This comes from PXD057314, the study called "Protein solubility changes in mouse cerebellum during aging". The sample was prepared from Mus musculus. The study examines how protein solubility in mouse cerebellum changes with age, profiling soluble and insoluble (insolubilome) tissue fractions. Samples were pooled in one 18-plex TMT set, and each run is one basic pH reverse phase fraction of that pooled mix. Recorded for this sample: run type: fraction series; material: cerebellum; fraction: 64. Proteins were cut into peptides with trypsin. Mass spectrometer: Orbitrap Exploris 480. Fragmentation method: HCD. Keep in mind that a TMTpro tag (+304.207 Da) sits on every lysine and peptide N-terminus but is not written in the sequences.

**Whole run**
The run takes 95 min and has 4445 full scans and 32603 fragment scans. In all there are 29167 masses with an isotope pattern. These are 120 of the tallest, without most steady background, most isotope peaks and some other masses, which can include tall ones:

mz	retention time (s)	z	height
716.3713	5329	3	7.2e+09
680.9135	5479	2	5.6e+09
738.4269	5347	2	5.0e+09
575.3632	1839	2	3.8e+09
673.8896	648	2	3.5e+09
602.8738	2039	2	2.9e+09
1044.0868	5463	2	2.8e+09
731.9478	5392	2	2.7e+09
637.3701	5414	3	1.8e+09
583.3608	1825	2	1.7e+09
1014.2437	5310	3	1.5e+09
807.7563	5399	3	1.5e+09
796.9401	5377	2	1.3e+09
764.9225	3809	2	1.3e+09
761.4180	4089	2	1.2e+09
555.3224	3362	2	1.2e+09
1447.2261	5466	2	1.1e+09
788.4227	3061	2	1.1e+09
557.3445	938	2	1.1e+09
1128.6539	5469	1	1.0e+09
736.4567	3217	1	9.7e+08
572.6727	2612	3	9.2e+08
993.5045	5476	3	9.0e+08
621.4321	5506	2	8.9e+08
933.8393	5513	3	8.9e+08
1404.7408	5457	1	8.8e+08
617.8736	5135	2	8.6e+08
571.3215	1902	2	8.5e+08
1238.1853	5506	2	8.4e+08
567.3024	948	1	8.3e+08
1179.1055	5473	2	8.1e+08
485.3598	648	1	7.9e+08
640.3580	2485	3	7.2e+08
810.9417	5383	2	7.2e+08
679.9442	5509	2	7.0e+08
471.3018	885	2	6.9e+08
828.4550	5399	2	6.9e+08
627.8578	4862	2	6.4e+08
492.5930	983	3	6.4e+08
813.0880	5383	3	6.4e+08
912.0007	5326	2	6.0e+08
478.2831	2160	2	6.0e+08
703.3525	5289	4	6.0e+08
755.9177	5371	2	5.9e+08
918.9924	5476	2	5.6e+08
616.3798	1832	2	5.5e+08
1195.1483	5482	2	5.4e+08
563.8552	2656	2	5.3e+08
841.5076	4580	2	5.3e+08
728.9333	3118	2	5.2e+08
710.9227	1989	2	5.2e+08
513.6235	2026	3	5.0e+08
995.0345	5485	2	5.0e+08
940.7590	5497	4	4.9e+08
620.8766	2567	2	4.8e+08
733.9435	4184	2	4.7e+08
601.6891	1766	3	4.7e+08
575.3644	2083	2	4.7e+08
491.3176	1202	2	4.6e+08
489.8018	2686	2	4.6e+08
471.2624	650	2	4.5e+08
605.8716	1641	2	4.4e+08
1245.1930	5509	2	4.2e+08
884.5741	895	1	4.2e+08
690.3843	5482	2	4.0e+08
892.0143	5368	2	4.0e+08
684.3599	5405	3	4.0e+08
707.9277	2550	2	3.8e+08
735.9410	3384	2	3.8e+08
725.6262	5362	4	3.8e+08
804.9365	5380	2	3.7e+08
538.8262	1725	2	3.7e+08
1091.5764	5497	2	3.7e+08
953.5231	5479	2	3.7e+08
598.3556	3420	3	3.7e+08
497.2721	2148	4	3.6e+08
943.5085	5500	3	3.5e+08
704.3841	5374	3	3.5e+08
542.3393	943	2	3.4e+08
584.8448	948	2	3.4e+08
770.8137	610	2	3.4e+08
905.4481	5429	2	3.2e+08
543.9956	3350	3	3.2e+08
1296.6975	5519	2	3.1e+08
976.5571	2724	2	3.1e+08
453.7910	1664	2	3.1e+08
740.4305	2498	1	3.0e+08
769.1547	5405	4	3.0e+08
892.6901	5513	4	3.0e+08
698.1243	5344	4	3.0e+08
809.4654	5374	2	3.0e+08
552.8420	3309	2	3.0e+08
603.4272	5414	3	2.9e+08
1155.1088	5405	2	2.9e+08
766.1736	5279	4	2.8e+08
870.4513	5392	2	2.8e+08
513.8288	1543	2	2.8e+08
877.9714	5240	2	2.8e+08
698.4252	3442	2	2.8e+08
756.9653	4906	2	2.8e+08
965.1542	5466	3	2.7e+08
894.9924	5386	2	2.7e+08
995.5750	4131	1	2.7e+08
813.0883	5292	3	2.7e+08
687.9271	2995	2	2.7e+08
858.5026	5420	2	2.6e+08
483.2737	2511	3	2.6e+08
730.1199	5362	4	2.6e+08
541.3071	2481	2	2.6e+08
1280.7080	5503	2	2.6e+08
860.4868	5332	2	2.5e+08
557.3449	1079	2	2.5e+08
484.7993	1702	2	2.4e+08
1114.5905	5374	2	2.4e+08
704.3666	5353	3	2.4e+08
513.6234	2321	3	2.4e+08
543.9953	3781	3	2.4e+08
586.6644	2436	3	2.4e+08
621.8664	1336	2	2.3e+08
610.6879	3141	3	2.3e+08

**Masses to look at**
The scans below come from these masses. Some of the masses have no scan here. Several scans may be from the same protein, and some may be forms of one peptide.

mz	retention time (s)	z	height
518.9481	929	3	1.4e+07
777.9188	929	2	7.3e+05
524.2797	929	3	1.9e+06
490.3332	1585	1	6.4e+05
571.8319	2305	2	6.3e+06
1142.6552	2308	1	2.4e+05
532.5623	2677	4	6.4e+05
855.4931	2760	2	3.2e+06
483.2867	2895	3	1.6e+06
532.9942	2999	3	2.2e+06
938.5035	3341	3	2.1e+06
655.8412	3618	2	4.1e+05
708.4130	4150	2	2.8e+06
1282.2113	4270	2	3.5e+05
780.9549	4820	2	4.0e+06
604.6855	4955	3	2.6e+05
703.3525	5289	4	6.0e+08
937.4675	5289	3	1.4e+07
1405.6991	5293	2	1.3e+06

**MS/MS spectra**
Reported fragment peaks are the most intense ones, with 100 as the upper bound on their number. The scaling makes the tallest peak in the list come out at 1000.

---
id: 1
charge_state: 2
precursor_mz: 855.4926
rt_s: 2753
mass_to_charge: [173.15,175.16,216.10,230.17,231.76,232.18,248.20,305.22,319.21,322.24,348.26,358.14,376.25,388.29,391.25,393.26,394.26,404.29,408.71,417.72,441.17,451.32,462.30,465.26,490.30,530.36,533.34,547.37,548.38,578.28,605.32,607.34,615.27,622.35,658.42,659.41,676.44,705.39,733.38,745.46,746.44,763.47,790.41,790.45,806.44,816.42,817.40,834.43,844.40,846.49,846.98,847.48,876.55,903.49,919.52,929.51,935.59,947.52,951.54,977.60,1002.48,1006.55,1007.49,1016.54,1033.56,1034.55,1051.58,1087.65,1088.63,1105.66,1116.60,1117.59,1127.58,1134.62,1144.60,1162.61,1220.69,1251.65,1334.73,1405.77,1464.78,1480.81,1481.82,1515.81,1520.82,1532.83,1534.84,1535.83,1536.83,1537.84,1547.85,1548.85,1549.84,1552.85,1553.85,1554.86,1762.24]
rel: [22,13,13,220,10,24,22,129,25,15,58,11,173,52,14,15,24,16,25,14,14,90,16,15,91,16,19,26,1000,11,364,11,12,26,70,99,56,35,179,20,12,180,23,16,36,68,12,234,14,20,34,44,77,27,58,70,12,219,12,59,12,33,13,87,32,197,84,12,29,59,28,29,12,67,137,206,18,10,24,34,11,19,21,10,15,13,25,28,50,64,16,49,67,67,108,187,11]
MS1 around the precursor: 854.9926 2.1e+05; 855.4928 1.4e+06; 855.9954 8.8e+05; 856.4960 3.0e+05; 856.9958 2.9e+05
Identified fragments:
int(SQ) 216.10
intact tag 305.22
a(1) 348.26
int(NDQ) 358.14
b(1) 376.25
y(1) 451.32
a(2) 462.30
b(2) 490.30
y(2)-H2O 530.36
y(2) 548.38
b(3) 605.32
y(3)-H2O 658.42
y(3)-NH3 659.41
y(3) 676.44
a(4) 705.39
b(4) 733.38
y(4)-H2O 745.46
y(4)-NH3 746.44
y(4) 763.47
a(5) 806.44
b(5)-H2O 816.42
b(5)-NH3 817.40
b(5) 834.43
precursor-H2O^2 846.49
precursor-NH3^2 846.98
precursor-NH3^2+i 847.48
y(5) 876.55
a(6) 919.52
b(6)-H2O 929.51
b(6) 947.52
y(6) 977.60
a(7) 1006.55
b(7)-H2O 1016.54
b(7) 1034.55
y(7)-H2O 1087.65
y(7)-NH3 1088.63
y(7) 1105.66
a(8) 1134.62
b(8)-H2O 1144.60
b(8) 1162.61
y(8) 1220.69
y(9) 1334.73
Peptide call: ANDQTLSQPK
Match probability: 0.99

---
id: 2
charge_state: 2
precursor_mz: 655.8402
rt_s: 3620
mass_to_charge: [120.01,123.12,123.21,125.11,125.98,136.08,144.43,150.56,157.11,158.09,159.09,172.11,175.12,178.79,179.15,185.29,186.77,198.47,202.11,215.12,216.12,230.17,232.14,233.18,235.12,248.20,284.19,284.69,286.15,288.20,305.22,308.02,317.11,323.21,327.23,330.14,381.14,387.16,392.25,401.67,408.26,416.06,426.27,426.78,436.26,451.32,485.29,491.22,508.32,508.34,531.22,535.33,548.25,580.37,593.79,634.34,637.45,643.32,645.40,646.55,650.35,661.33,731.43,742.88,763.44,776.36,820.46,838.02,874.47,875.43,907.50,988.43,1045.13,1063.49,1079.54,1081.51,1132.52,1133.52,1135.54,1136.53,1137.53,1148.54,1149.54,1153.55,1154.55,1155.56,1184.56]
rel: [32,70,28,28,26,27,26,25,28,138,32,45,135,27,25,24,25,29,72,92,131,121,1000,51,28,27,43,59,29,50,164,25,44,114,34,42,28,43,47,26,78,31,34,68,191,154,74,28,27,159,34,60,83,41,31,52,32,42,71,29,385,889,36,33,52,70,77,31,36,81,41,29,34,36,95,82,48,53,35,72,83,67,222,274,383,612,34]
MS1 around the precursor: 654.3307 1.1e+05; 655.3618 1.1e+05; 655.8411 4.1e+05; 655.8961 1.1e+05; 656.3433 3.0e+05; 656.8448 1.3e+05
Identified fragments:
y(1)-H2O 157.11
y(1)-NH3 158.09
y(1) 175.12
y(2)-NH3 215.12
y(2) 232.14
intact tag 305.22
int(GSGD) 317.11
y(3)-NH3 330.14
y(4)-NH3 387.16
a(1) 408.26
b(1) 436.26
y(5) 491.22
y(6)-NH3 531.22
b(2) 535.33
y(6) 548.25
y(7)-H2O 643.32
b(3) 650.35
y(7) 661.33
b(4) 763.44
y(8) 776.36
b(5) 820.46
y(9) 875.43
b(6) 907.50
b(8) 1079.54
Peptide call: MVDLGSGDGR
Match probability: 0.99

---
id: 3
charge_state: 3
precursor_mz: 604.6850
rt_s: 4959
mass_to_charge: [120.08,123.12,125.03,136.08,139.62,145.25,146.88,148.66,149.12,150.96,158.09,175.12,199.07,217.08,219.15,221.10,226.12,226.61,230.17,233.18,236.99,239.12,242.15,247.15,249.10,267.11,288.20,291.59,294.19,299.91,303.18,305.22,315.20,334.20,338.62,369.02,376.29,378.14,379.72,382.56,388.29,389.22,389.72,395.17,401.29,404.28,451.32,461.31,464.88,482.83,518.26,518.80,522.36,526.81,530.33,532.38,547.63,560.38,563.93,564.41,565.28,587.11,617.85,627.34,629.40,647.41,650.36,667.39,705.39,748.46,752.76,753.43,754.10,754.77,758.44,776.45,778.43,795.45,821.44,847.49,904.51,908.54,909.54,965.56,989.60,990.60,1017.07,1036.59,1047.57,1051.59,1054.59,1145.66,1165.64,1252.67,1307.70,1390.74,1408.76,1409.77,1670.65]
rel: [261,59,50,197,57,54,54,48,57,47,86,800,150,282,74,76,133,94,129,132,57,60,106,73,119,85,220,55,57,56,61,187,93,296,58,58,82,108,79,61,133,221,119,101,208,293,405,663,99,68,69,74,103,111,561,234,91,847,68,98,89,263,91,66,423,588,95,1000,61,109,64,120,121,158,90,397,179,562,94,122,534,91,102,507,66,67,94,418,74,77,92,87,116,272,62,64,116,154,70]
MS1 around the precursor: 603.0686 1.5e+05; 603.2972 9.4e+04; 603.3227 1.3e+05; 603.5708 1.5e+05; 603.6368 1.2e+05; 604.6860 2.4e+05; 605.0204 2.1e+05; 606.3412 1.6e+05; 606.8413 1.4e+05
Identified fragments:
y(1)-NH3 158.09
y(1) 175.12
int(SE-H2O) 199.07
int(SE) 217.08
int(HE-CO) 239.12
int(LQ) 242.15
int(HE-H2O) 249.10
int(HE) 267.11
y(2) 288.20
intact tag 305.22
y(5)^2 334.20
a(1) 376.29
y(6)-H2O^2 389.22
y(6)-NH3^2 389.72
int(QHE) 395.17
y(3) 401.29
b(1) 404.28
b(2) 461.31
y(9)^2 518.80
y(4) 530.33
a(3) 532.38
b(3) 560.38
b(4)-H2O 629.40
b(4) 647.41
y(5)-NH3 650.36
y(5) 667.39
a(5) 748.46
b(5)-H2O 758.44
b(5) 776.45
y(6)-NH3 778.43
y(6) 795.45
b(6) 847.49
b(7) 904.51
y(7) 908.54
y(7)+i 909.54
y(8) 965.56
y(9) 1036.59
b(9) 1145.66
y(10) 1165.64
y(11) 1252.67
y(13)-H2O 1390.74
y(13) 1408.76
y(13)+i 1409.77
Peptide call: VGVSEAGLQHEILR
Match probability: 0.99

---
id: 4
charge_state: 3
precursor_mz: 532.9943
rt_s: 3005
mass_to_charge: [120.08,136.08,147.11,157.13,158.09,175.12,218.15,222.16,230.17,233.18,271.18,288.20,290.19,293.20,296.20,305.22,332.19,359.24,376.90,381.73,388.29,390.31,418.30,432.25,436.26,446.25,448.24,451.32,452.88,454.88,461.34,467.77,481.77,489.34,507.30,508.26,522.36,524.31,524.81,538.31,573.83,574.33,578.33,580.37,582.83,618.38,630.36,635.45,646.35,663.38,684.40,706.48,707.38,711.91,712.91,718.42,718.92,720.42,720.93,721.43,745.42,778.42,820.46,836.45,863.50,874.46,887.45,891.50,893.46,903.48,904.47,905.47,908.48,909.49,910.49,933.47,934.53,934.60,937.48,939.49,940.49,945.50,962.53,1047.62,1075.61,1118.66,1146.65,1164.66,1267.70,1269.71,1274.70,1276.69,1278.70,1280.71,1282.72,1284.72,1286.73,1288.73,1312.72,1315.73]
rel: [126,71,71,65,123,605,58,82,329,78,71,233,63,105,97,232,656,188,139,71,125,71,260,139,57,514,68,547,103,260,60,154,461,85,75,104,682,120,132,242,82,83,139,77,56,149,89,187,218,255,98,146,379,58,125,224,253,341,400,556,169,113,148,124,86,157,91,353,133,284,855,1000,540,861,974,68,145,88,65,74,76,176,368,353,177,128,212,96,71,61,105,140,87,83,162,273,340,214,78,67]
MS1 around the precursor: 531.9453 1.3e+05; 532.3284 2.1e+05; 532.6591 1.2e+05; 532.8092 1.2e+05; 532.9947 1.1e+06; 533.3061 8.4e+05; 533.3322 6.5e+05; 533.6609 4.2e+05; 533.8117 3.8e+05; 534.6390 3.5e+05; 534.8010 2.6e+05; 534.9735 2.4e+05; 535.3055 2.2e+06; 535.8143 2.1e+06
Identified fragments:
intact tag 305.22
b(3)^2 332.19
b(4)^2 381.73
b(5)^2 446.25
y(1) 451.32
b(6)^2 481.77
y(2) 522.36
b(7)^2 538.31
b(8)^2 573.83
b(8)^2+i 574.33
y(3) 635.45
b(3)-NH3 646.35
b(3) 663.38
y(4) 706.48
b(4)-NH3 745.42
a(5) 863.50
b(5)-NH3 874.46
b(5) 891.50
a(6) 934.53
y(6) 934.60
b(6)-NH3 945.50
b(6) 962.53
a(7) 1047.62
b(7) 1075.61
y(8)-H2O 1118.66
b(8) 1146.65
Peptide call: RSDVEAIAK
Match probability: 0.99

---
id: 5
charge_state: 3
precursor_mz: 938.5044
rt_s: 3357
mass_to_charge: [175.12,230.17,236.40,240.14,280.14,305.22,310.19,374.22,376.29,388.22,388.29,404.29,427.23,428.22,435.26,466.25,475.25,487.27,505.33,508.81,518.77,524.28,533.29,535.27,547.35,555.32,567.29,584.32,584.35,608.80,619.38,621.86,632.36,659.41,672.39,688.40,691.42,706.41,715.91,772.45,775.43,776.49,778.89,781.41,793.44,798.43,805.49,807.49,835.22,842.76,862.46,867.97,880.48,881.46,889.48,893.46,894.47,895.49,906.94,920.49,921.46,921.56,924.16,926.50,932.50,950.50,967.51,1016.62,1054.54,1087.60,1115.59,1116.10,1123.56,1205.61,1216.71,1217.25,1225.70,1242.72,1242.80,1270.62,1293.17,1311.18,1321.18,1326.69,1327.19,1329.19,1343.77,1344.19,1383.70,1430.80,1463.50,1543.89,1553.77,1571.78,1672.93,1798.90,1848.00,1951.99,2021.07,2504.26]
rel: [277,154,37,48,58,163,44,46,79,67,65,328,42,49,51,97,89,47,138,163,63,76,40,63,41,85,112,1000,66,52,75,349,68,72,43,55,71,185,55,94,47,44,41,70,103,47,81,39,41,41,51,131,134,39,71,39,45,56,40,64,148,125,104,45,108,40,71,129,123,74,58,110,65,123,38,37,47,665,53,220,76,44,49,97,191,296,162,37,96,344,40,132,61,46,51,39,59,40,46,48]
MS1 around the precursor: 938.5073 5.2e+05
Identified fragments:
y(1) 175.12
intact tag 305.22
a(1) 376.29
b(1) 404.29
y(4) 487.27
b(2) 505.33
y(6)^2 508.81
y(5)-NH3 567.29
y(5) 584.32
b(4) 619.38
y(8)^2 621.86
int(PEK) 659.41
y(9)^2 672.39
b(5)-H2O 688.40
b(5) 706.41
y(10)^2 715.91
y(11)^2 772.45
b(6)-H2O 775.43
b(6) 793.44
b(7)-H2O 862.46
b(7) 880.48
precursor-H2O^3 932.50
b(8) 967.51
y(6) 1016.62
b(9) 1054.54
b(17)^2 1115.59
b(17)^2+i 1116.10
b(10)-H2O 1123.56
y(21)^2 1205.61
y(8)-NH3 1225.70
y(8) 1242.72
b(11) 1270.62
y(9) 1343.77
b(12) 1383.70
y(10) 1430.80
y(11) 1543.89
b(14)-H2O 1553.77
b(14) 1571.78
y(12) 1672.93
y(16) 2021.07
Peptide call: VTGGSSSSSSELSTPEKPPSQR
Match probability: 0.99

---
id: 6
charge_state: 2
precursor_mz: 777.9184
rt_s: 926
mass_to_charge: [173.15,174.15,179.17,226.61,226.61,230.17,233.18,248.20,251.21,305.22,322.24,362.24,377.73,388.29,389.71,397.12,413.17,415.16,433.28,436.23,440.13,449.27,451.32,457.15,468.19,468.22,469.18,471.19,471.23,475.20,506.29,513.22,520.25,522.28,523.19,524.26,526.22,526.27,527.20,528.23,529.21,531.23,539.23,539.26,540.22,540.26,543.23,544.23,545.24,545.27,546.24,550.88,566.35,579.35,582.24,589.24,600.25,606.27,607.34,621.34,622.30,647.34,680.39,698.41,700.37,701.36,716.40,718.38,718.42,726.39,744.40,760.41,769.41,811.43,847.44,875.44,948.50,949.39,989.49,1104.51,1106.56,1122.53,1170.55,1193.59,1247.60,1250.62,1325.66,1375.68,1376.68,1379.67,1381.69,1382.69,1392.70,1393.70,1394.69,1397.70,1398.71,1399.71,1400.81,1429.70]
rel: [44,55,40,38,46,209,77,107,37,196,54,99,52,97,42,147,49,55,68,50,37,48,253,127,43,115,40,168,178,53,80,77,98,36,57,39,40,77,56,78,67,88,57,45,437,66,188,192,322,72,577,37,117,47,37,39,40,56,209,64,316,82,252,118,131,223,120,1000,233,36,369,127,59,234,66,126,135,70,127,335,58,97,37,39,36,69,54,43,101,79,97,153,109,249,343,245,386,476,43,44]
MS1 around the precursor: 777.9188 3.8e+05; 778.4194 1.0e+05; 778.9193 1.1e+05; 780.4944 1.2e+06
Identified fragments:
intact tag 305.22
b(1) 362.24
b(2) 449.27
y(1) 451.32
b(3) 506.29
y(7)-NH3^2 545.27
y(2) 566.35
a(4) 579.35
b(4) 607.34
y(3) 680.39
a(5) 716.40
b(5)-H2O 726.39
b(5) 744.40
precursor-NH3^2 769.41
y(4) 811.43
a(6) 847.44
b(6) 875.44
y(5) 948.50
b(7) 989.49
b(8) 1104.51
y(7) 1106.56
y(8) 1193.59
Peptide call: GSGTHMNDK
Match probability: 0.99

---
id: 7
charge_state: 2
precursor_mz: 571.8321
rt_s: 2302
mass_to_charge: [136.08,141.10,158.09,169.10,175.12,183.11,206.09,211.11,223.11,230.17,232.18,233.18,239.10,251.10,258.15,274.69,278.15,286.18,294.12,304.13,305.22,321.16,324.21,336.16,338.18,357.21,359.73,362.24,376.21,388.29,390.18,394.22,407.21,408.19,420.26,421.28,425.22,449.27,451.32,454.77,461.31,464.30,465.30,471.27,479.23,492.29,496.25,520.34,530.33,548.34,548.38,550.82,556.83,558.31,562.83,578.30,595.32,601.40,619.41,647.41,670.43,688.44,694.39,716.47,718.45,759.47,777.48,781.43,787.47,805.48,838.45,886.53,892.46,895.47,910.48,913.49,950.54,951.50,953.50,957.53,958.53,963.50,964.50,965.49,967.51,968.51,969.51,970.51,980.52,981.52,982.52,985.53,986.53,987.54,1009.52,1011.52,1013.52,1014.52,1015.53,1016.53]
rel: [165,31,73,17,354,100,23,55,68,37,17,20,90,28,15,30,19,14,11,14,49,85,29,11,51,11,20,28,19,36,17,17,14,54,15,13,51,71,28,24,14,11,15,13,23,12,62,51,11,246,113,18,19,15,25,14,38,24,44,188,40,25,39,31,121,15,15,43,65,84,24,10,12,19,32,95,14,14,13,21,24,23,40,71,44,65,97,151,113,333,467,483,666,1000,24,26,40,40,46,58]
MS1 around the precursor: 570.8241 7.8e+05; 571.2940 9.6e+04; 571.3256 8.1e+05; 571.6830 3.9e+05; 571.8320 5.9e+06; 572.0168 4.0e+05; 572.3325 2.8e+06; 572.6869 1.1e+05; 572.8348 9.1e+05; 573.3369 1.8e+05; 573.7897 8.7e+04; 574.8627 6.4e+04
Identified fragments:
imm Y 136.08
y(1)-NH3 158.09
y(1) 175.12
int(VAS) 258.15
int(SVV) 286.18
intact tag 305.22
y(2)-NH3 321.16
y(2) 338.18
int(SVVA) 357.21
b(1) 362.24
y(3)-H2O 407.21
y(3)-NH3 408.19
a(2) 421.28
y(3) 425.22
b(2) 449.27
y(4)-NH3 479.23
y(4) 496.25
a(3) 520.34
b(3)-H2O 530.33
b(3) 548.34
precursor-H2O^2 562.83
y(5)-NH3 578.30
y(5) 595.32
a(4) 619.41
b(4) 647.41
y(6) 694.39
b(5) 718.45
a(6) 777.48
y(7) 781.43
b(6)-H2O 787.47
b(6) 805.48
b(7)-H2O 950.54
Peptide call: GSVVASYR
Match probability: 0.99

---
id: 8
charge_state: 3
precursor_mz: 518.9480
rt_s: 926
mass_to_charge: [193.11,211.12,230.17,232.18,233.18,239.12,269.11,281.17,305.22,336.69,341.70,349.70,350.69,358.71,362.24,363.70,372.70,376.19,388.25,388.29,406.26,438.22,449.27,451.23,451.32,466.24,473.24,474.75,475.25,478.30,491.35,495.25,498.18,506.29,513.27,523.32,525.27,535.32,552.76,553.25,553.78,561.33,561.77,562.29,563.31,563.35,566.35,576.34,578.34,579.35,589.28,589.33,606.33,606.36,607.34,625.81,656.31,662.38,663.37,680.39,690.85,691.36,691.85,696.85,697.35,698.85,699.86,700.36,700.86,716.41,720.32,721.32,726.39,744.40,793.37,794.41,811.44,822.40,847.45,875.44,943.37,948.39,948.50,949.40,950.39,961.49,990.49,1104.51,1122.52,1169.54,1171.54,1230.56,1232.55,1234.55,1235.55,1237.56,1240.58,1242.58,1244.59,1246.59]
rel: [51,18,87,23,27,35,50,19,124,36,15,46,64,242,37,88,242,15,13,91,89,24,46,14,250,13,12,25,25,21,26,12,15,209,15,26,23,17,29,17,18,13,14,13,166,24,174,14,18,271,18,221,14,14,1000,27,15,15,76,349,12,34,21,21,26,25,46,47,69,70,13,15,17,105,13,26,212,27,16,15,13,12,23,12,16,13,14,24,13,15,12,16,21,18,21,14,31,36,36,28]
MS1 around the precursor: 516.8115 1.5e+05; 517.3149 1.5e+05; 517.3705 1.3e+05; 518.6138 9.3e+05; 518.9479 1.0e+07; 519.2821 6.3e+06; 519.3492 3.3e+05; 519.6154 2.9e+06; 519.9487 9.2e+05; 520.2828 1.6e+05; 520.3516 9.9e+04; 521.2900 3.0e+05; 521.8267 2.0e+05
The same neutral mass as scan 6, in a different charge state and at about the same time. Shared peaks include that scan's b(5), b(6), b(8), y(1), y(2), y(3), y(4) and y(5).
Identified fragments:
int(TH-CO) 211.12
int(TH) 239.12
int(HM) 269.11
intact tag 305.22
b(1) 362.24
b(5)-H2O^2 363.70
b(5)^2 372.70
b(6)^2 438.22
b(2) 449.27
y(1) 451.32
y(5)-NH3^2 466.24
y(5)^2 474.75
y(5)^2+i 475.25
a(3) 478.30
b(7)^2 495.25
int(HMND) 498.18
b(3) 506.29
precursor-NH3^3 513.27
y(6)^2 525.27
b(8)^2 552.76
y(7)^2 553.78
y(2) 566.35
a(4) 579.35
b(4)-H2O 589.33
b(4) 607.34
y(3)-H2O 662.38
y(3)-NH3 663.37
y(3) 680.39
a(5) 716.41
b(5)-H2O 726.39
b(5) 744.40
y(4)-NH3 794.41
y(4) 811.44
a(6) 847.45
b(6) 875.44
y(5) 948.50
b(8) 1104.51
Peptide call: GSGTHMNDK
Match probability: 0.99

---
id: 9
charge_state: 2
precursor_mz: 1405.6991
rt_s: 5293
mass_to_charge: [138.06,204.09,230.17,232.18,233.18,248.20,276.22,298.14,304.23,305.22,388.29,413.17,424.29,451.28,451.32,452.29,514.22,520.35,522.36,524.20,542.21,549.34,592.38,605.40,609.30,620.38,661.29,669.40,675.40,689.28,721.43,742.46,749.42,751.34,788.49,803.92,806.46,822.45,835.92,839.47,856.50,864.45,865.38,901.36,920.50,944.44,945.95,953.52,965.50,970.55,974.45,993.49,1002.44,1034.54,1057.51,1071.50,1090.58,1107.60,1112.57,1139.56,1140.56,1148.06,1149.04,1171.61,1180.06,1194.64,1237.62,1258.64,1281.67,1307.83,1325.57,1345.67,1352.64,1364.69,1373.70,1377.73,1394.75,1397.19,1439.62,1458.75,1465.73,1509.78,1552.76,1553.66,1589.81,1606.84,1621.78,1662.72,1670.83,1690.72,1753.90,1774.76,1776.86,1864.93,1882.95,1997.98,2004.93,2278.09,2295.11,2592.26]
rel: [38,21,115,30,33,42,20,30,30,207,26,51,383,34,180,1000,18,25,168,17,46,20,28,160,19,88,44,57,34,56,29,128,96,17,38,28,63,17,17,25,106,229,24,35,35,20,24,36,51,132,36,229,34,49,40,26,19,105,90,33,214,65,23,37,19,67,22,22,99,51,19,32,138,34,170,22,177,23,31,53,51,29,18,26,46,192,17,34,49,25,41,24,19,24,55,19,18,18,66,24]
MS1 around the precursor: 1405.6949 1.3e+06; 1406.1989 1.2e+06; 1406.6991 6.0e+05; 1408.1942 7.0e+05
Identified fragments:
int(PAE) 298.14
intact tag 305.22
int(PAED) 413.17
a(1) 424.29
y(1) 451.32
b(1) 452.29
y(2) 522.36
int(PAEDE) 542.21
b(2) 549.34
a(3) 592.38
y(3)-CH4SO 605.40
b(3) 620.38
y(3) 669.40
int(PAEDEF) 689.28
a(4) 721.43
y(4)-CH4SO 742.46
b(4) 749.42
y(12)-CH4SO^2 803.92
y(4) 806.46
y(12)^2 835.92
y(5)-CH4SO 856.50
b(5) 864.45
y(5) 920.50
b(14)^2 945.95
a(6) 965.50
y(6)-CH4SO 970.55
b(6) 993.49
y(6) 1034.54
b(16)^2 1071.50
y(7)-CH4SO 1107.60
a(7) 1112.57
b(7) 1140.56
y(18)-CH4SO^2 1148.06
y(7) 1171.61
y(18)^2 1180.06
y(8)-CH4SO 1194.64
b(8) 1237.62
y(8) 1258.64
y(9)-CH4SO 1281.67
y(9) 1345.67
b(9) 1352.64
precursor-CH4SO^2 1373.70
y(10)-CH4SO 1394.75
precursor-NH3^2 1397.19
y(10) 1458.75
b(10) 1465.73
y(11)-CH4SO 1509.78
b(11) 1552.76
y(12)-CH4SO 1606.84
b(12)-H2O 1621.78
y(12) 1670.83
y(13)-CH4SO 1753.90
b(13) 1776.86
y(14)-CH4SO 1882.95
y(15)-CH4SO 1997.98
b(15) 2004.93
y(18)-CH4SO 2295.11
Peptide call: FPAEDEFPDLSSHNNHM(ox)AK
Match probability: 0.99

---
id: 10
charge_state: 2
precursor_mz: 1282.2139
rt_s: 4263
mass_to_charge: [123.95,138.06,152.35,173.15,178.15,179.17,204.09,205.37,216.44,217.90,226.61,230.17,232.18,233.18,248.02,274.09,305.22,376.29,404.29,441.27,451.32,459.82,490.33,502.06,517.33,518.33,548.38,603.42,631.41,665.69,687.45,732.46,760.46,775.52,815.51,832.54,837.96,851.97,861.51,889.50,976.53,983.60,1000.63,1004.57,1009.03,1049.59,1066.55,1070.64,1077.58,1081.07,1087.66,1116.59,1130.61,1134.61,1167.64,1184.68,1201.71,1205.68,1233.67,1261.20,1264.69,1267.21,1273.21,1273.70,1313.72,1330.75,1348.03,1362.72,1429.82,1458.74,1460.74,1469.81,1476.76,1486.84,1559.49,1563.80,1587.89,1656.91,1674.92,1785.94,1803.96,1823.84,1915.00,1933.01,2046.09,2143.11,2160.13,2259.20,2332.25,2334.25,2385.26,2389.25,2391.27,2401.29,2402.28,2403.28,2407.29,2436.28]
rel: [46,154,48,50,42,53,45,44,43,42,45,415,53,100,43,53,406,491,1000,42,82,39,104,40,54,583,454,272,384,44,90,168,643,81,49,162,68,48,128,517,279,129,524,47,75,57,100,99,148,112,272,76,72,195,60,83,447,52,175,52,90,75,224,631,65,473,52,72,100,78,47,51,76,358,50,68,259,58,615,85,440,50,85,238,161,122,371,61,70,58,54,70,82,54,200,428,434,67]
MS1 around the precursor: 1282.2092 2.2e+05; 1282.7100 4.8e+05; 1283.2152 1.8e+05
Identified fragments:
intact tag 305.22
a(1) 376.29
b(1) 404.29
y(1) 451.32
a(2) 490.33
b(2) 518.33
y(2) 548.38
a(3) 603.42
b(3) 631.41
y(3)-NH3 687.45
a(4) 732.46
b(4) 760.46
y(4) 775.52
y(5)-NH3 815.51
y(5) 832.54
y(14)^2 837.96
a(5) 861.51
b(5) 889.50
b(6) 976.53
y(7)-NH3 983.60
y(7) 1000.63
a(7) 1049.59
y(8)-NH3 1070.64
b(7) 1077.58
y(8) 1087.66
b(8)-H2O 1116.59
b(8) 1134.61
y(9)-NH3 1184.68
y(9) 1201.71
a(9) 1205.68
b(9) 1233.67
precursor-H2O^2 1273.21
precursor-NH3^2 1273.70
y(10)-NH3 1313.72
y(10) 1330.75
b(10) 1362.72
y(11) 1429.82
b(11)-H2O 1458.74
y(12)-NH3 1469.81
b(11) 1476.76
y(12) 1486.84
b(12) 1563.80
y(13) 1587.89
y(14)-H2O 1656.91
y(14) 1674.92
y(15)-H2O 1785.94
y(15) 1803.96
y(16)-H2O 1915.00
y(16) 1933.01
y(17) 2046.09
y(18)-NH3 2143.11
y(18) 2160.13
Peptide call: VNLEESTGVENSPAGARPK
Match probability: 0.99

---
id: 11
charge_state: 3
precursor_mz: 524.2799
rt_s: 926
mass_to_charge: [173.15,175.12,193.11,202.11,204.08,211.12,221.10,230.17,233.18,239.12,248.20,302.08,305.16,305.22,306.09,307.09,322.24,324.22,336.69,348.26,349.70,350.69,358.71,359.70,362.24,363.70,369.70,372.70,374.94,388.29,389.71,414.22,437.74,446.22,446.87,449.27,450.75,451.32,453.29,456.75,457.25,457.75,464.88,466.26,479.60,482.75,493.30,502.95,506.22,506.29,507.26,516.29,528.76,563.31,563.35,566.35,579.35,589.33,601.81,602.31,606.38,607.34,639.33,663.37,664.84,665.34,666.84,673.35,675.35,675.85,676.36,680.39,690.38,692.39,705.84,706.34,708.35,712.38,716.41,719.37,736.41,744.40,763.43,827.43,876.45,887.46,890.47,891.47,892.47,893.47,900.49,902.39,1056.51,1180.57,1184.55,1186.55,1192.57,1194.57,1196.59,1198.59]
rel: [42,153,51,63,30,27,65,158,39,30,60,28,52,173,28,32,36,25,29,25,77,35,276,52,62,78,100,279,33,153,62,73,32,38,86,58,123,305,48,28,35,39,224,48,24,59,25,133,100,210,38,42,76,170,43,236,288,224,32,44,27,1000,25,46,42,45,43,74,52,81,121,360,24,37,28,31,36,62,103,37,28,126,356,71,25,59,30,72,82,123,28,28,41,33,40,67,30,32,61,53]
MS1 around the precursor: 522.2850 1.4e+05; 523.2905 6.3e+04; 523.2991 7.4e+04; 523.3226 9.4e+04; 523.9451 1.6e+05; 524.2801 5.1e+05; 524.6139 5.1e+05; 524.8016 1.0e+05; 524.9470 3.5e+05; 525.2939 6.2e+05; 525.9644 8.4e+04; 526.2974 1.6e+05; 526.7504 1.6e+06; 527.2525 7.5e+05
Against scan 6, the neutral mass is about 16.00 Da heavier. Recurring here: that scan's b(1), b(2), b(3), b(4), b(5), y(1), y(2) and y(3). Shifted by that mass: scan 6's y(4) to 827.43.
Identified fragments:
intact tag 305.22
b(1) 362.24
b(5)-H2O^2 363.70
b(5)^2 372.70
y(4)^2 414.22
b(6)^2 446.22
b(2) 449.27
y(5)-CH4SO^2 450.75
y(1) 451.32
y(5)^2 482.75
precursor-CH4SO^3 502.95
b(3) 506.29
y(2) 566.35
a(4) 579.35
b(4)-H2O 589.33
b(4) 607.34
y(3)-NH3 663.37
y(3) 680.39
a(5) 716.41
b(5) 744.40
y(4)-CH4SO 763.43
y(4) 827.43
y(5)-CH4SO 900.49
b(8)-CH4SO 1056.51
y(8)-NH3 1192.57
Peptide call: GSGTHM(ox)NDK
Match probability: 0.99

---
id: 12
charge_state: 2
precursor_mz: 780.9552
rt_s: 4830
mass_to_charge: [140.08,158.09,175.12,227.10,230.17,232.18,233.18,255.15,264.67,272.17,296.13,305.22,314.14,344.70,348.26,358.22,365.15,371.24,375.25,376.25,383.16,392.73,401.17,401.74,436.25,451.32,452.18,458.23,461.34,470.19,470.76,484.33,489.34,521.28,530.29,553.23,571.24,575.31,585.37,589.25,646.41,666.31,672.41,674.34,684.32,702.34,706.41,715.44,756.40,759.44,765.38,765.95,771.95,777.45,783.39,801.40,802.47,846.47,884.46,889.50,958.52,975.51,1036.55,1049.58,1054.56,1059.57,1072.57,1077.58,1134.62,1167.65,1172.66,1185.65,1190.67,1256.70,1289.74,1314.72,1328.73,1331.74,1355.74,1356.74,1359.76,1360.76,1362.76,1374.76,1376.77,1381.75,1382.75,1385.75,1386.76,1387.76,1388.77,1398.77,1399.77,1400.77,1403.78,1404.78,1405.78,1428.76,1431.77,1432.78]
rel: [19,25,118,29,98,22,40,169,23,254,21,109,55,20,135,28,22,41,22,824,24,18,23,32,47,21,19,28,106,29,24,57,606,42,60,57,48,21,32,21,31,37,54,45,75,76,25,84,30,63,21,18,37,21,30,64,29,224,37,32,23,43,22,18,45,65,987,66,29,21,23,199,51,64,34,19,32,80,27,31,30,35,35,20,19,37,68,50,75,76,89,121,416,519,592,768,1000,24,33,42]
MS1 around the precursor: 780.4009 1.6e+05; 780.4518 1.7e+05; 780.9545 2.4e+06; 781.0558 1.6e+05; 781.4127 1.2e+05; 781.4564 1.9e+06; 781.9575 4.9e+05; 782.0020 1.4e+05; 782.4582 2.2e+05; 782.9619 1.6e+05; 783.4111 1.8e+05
Identified fragments:
y(1)-NH3 158.09
y(1) 175.12
int(PE) 227.10
y(2)-NH3 255.15
y(2) 272.17
int(PES-H2O) 296.13
intact tag 305.22
int(PES) 314.14
a(1) 348.26
y(3) 371.24
b(1) 376.25
int(PESS) 401.17
a(2) 461.34
y(4) 484.33
b(2) 489.34
y(5) 585.37
int(PESSST) 589.25
y(6) 672.41
b(4) 715.44
y(7) 759.44
precursor-H2O^2 771.95
b(5) 802.47
y(8) 846.47
b(6) 889.50
b(7)-H2O 958.52
y(9) 975.51
a(8) 1049.58
y(10)-H2O 1054.56
b(8)-H2O 1059.57
y(10) 1072.57
b(8) 1077.58
y(11)-H2O 1167.65
b(9)-H2O 1172.66
y(11) 1185.65
b(9) 1190.67
b(10) 1289.74
Peptide call: AIPESSSTLVPR
Match probability: 0.99

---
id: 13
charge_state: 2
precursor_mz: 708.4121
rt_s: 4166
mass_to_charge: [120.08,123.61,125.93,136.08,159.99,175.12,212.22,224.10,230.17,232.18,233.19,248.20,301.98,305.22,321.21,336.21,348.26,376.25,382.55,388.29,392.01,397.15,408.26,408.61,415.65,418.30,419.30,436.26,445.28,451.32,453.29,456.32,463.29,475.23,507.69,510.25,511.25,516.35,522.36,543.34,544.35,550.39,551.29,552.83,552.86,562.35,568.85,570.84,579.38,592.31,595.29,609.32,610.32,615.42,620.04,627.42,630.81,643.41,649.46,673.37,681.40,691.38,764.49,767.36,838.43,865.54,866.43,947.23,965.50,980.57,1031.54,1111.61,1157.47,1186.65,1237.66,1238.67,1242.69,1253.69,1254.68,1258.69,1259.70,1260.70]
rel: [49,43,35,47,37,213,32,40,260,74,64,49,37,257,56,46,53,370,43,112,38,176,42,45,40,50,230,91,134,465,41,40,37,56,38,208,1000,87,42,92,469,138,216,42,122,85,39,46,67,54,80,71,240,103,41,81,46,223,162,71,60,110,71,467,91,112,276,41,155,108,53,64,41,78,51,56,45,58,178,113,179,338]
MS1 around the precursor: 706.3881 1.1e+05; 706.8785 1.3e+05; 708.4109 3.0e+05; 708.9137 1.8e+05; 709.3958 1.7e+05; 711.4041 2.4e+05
Identified fragments:
intact tag 305.22
a(1) 408.26
b(1) 436.26
y(1) 451.32
y(2) 550.39
b(2) 551.29
y(3) 649.46
y(4) 764.49
b(4) 767.36
a(5) 838.43
y(5) 865.54
b(5) 866.43
b(6) 965.50
y(6) 980.57
Peptide call: MDTDVVK
Match probability: 0.99

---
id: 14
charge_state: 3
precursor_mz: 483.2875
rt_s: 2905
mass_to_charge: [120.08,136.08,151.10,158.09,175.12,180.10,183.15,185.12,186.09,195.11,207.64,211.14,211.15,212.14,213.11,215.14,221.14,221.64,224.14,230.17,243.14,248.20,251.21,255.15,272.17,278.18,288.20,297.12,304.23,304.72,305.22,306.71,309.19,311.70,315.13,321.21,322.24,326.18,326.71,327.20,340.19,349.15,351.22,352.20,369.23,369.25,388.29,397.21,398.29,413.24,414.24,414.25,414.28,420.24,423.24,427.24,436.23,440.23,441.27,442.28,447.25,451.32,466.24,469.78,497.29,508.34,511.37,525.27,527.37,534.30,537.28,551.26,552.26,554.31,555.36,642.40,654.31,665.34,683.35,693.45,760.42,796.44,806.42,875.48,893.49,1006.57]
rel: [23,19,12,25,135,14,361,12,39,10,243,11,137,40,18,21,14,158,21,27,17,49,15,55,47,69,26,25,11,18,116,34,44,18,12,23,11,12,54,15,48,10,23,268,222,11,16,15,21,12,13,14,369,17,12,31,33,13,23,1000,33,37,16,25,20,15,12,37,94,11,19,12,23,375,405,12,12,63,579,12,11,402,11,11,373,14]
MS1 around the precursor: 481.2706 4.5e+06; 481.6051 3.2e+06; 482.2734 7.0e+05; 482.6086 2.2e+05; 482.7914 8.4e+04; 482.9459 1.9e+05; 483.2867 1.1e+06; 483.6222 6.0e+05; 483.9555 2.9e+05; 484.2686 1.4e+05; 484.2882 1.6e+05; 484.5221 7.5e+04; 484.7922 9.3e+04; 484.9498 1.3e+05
Identified fragments:
y(1)-NH3 158.09
y(1) 175.12
int(LP-CO) 183.15
y(3)^2 185.12
int(GQ) 186.09
int(PP) 195.11
int(LP) 211.15
int(LE-CO) 215.14
b(1)^2 221.64
int(LE) 243.14
y(2)-NH3 255.15
y(2) 272.17
b(2)^2 278.18
int(EGQ-H2O) 297.12
intact tag 305.22
int(EGQ) 315.13
b(3)^2 326.71
int(PLE) 340.19
y(3)-H2O 351.22
y(3)-NH3 352.20
y(3) 369.23
int(PLEG) 397.21
a(1) 414.28
b(1) 442.28
y(8)^2 447.25
y(4) 497.29
int(PLEGQ) 525.27
a(2) 527.37
y(5)-NH3 537.28
y(5) 554.31
b(2) 555.36
y(6)-H2O 665.34
y(6) 683.35
y(7) 796.44
y(8)-H2O 875.48
y(8) 893.49
y(9) 1006.57
Peptide call: HLPLEGQPPR
Match probability: 0.99

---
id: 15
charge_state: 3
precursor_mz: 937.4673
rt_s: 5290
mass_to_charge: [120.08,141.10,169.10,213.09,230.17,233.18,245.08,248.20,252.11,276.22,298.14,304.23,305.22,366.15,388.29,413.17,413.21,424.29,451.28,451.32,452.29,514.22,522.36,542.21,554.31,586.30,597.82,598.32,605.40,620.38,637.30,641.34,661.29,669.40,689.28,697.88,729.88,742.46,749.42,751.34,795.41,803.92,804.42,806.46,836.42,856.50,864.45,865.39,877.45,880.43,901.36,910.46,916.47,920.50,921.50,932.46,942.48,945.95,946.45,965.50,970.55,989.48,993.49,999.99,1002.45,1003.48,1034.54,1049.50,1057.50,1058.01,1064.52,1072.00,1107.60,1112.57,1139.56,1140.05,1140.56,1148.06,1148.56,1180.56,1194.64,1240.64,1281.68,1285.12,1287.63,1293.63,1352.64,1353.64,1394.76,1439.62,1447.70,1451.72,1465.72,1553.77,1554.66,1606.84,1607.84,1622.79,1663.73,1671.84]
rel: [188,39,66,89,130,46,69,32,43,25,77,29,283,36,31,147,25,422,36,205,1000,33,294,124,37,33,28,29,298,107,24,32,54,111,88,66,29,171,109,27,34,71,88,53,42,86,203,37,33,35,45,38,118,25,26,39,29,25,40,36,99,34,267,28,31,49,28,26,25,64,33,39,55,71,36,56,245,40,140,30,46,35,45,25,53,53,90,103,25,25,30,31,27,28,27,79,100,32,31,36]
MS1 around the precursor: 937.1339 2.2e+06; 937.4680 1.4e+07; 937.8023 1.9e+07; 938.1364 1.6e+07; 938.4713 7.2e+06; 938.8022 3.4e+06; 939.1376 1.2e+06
The same neutral mass as scan 9, in a different charge state and at about the same time. The peaks in common include scan 9's b(10), b(14)^2, y(1), y(2), y(3), y(4), y(5) and y(6).
Identified fragments:
imm F 120.08
int(PA-CO) 141.10
int(PA) 169.10
int(PD) 213.09
int(ED) 245.08
int(HN) 252.11
int(PAE) 298.14
intact tag 305.22
int(HNN) 366.15
int(PAED) 413.17
int(PDLS) 413.21
a(1) 424.29
y(1) 451.32
b(1) 452.29
y(2) 522.36
int(PAEDE) 542.21
y(7)-CH4SO^2 554.31
y(7)^2 586.30
y(3)-CH4SO 605.40
b(3) 620.38
int(PDLSSH) 637.30
y(3) 669.40
int(PAEDEF) 689.28
y(10)-CH4SO^2 697.88
y(10)^2 729.88
y(4)-CH4SO 742.46
b(4) 749.42
y(4) 806.46
y(5)-CH4SO 856.50
b(5) 864.45
y(5) 920.50
y(5)+i 921.50
b(14)^2 945.95
b(14)^2+i 946.45
a(6) 965.50
y(6)-CH4SO 970.55
b(6) 993.49
y(6) 1034.54
y(7)-CH4SO 1107.60
a(7) 1112.57
b(7) 1140.56
y(8)-CH4SO 1194.64
y(9)-CH4SO 1281.68
b(9) 1352.64
b(9)+i 1353.64
y(10)-CH4SO 1394.76
b(10) 1465.72
y(12)-CH4SO 1606.84
y(12)-CH4SO+i 1607.84
Peptide call: FPAEDEFPDLSSHNNHM(ox)AK
Match probability: 0.99

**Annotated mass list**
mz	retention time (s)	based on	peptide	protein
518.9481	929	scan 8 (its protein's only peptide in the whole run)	GSGTHMNDK	Bsg (rests on one peptide)
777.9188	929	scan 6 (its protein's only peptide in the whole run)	GSGTHMNDK	Bsg (rests on one peptide)
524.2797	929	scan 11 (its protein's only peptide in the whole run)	GSGTHM(ox)NDK	Bsg (rests on one peptide)
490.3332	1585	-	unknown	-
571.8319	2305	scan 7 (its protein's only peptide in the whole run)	GSVVASYR	Nit1 (rests on one peptide)
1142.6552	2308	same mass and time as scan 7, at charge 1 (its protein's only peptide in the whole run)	GSVVASYR	Nit1 (rests on one peptide)
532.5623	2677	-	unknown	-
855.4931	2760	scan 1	ANDQTLSQPK	Hrh1
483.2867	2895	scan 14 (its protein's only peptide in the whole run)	HLPLEGQPPR	Pkd2 (rests on one peptide)
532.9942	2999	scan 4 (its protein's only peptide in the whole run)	RSDVEAIAK	Cybc1 (rests on one peptide)
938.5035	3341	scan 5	VTGGSSSSSSELSTPEKPPSQR	Tsc1
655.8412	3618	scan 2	MVDLGSGDGR	Antkmt
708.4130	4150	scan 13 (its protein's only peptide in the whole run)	MDTDVVK	Ube2h (rests on one peptide)
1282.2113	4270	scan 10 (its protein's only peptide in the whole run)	VNLEESTGVENSPAGARPK	Scfd1 (rests on one peptide)
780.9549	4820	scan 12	AIPESSSTLVPR	Antkmt
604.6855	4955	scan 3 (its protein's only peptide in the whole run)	VGVSEAGLQHEILR	Lrsam1 (rests on one peptide)
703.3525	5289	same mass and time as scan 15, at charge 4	FPAEDEFPDLSSHNNHM(ox)AK	Ckb
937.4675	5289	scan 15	FPAEDEFPDLSSHNNHM(ox)AK	Ckb
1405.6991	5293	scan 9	FPAEDEFPDLSSHNNHM(ox)AK	Ckb

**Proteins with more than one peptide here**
- Scans 2 and 12: 2 peptides of Adenine nucleotide translocase lysine N-methyltransferase (Antkmt, Q501J2). These scans cover residues 79-88 and 215-226 of its 229 residues.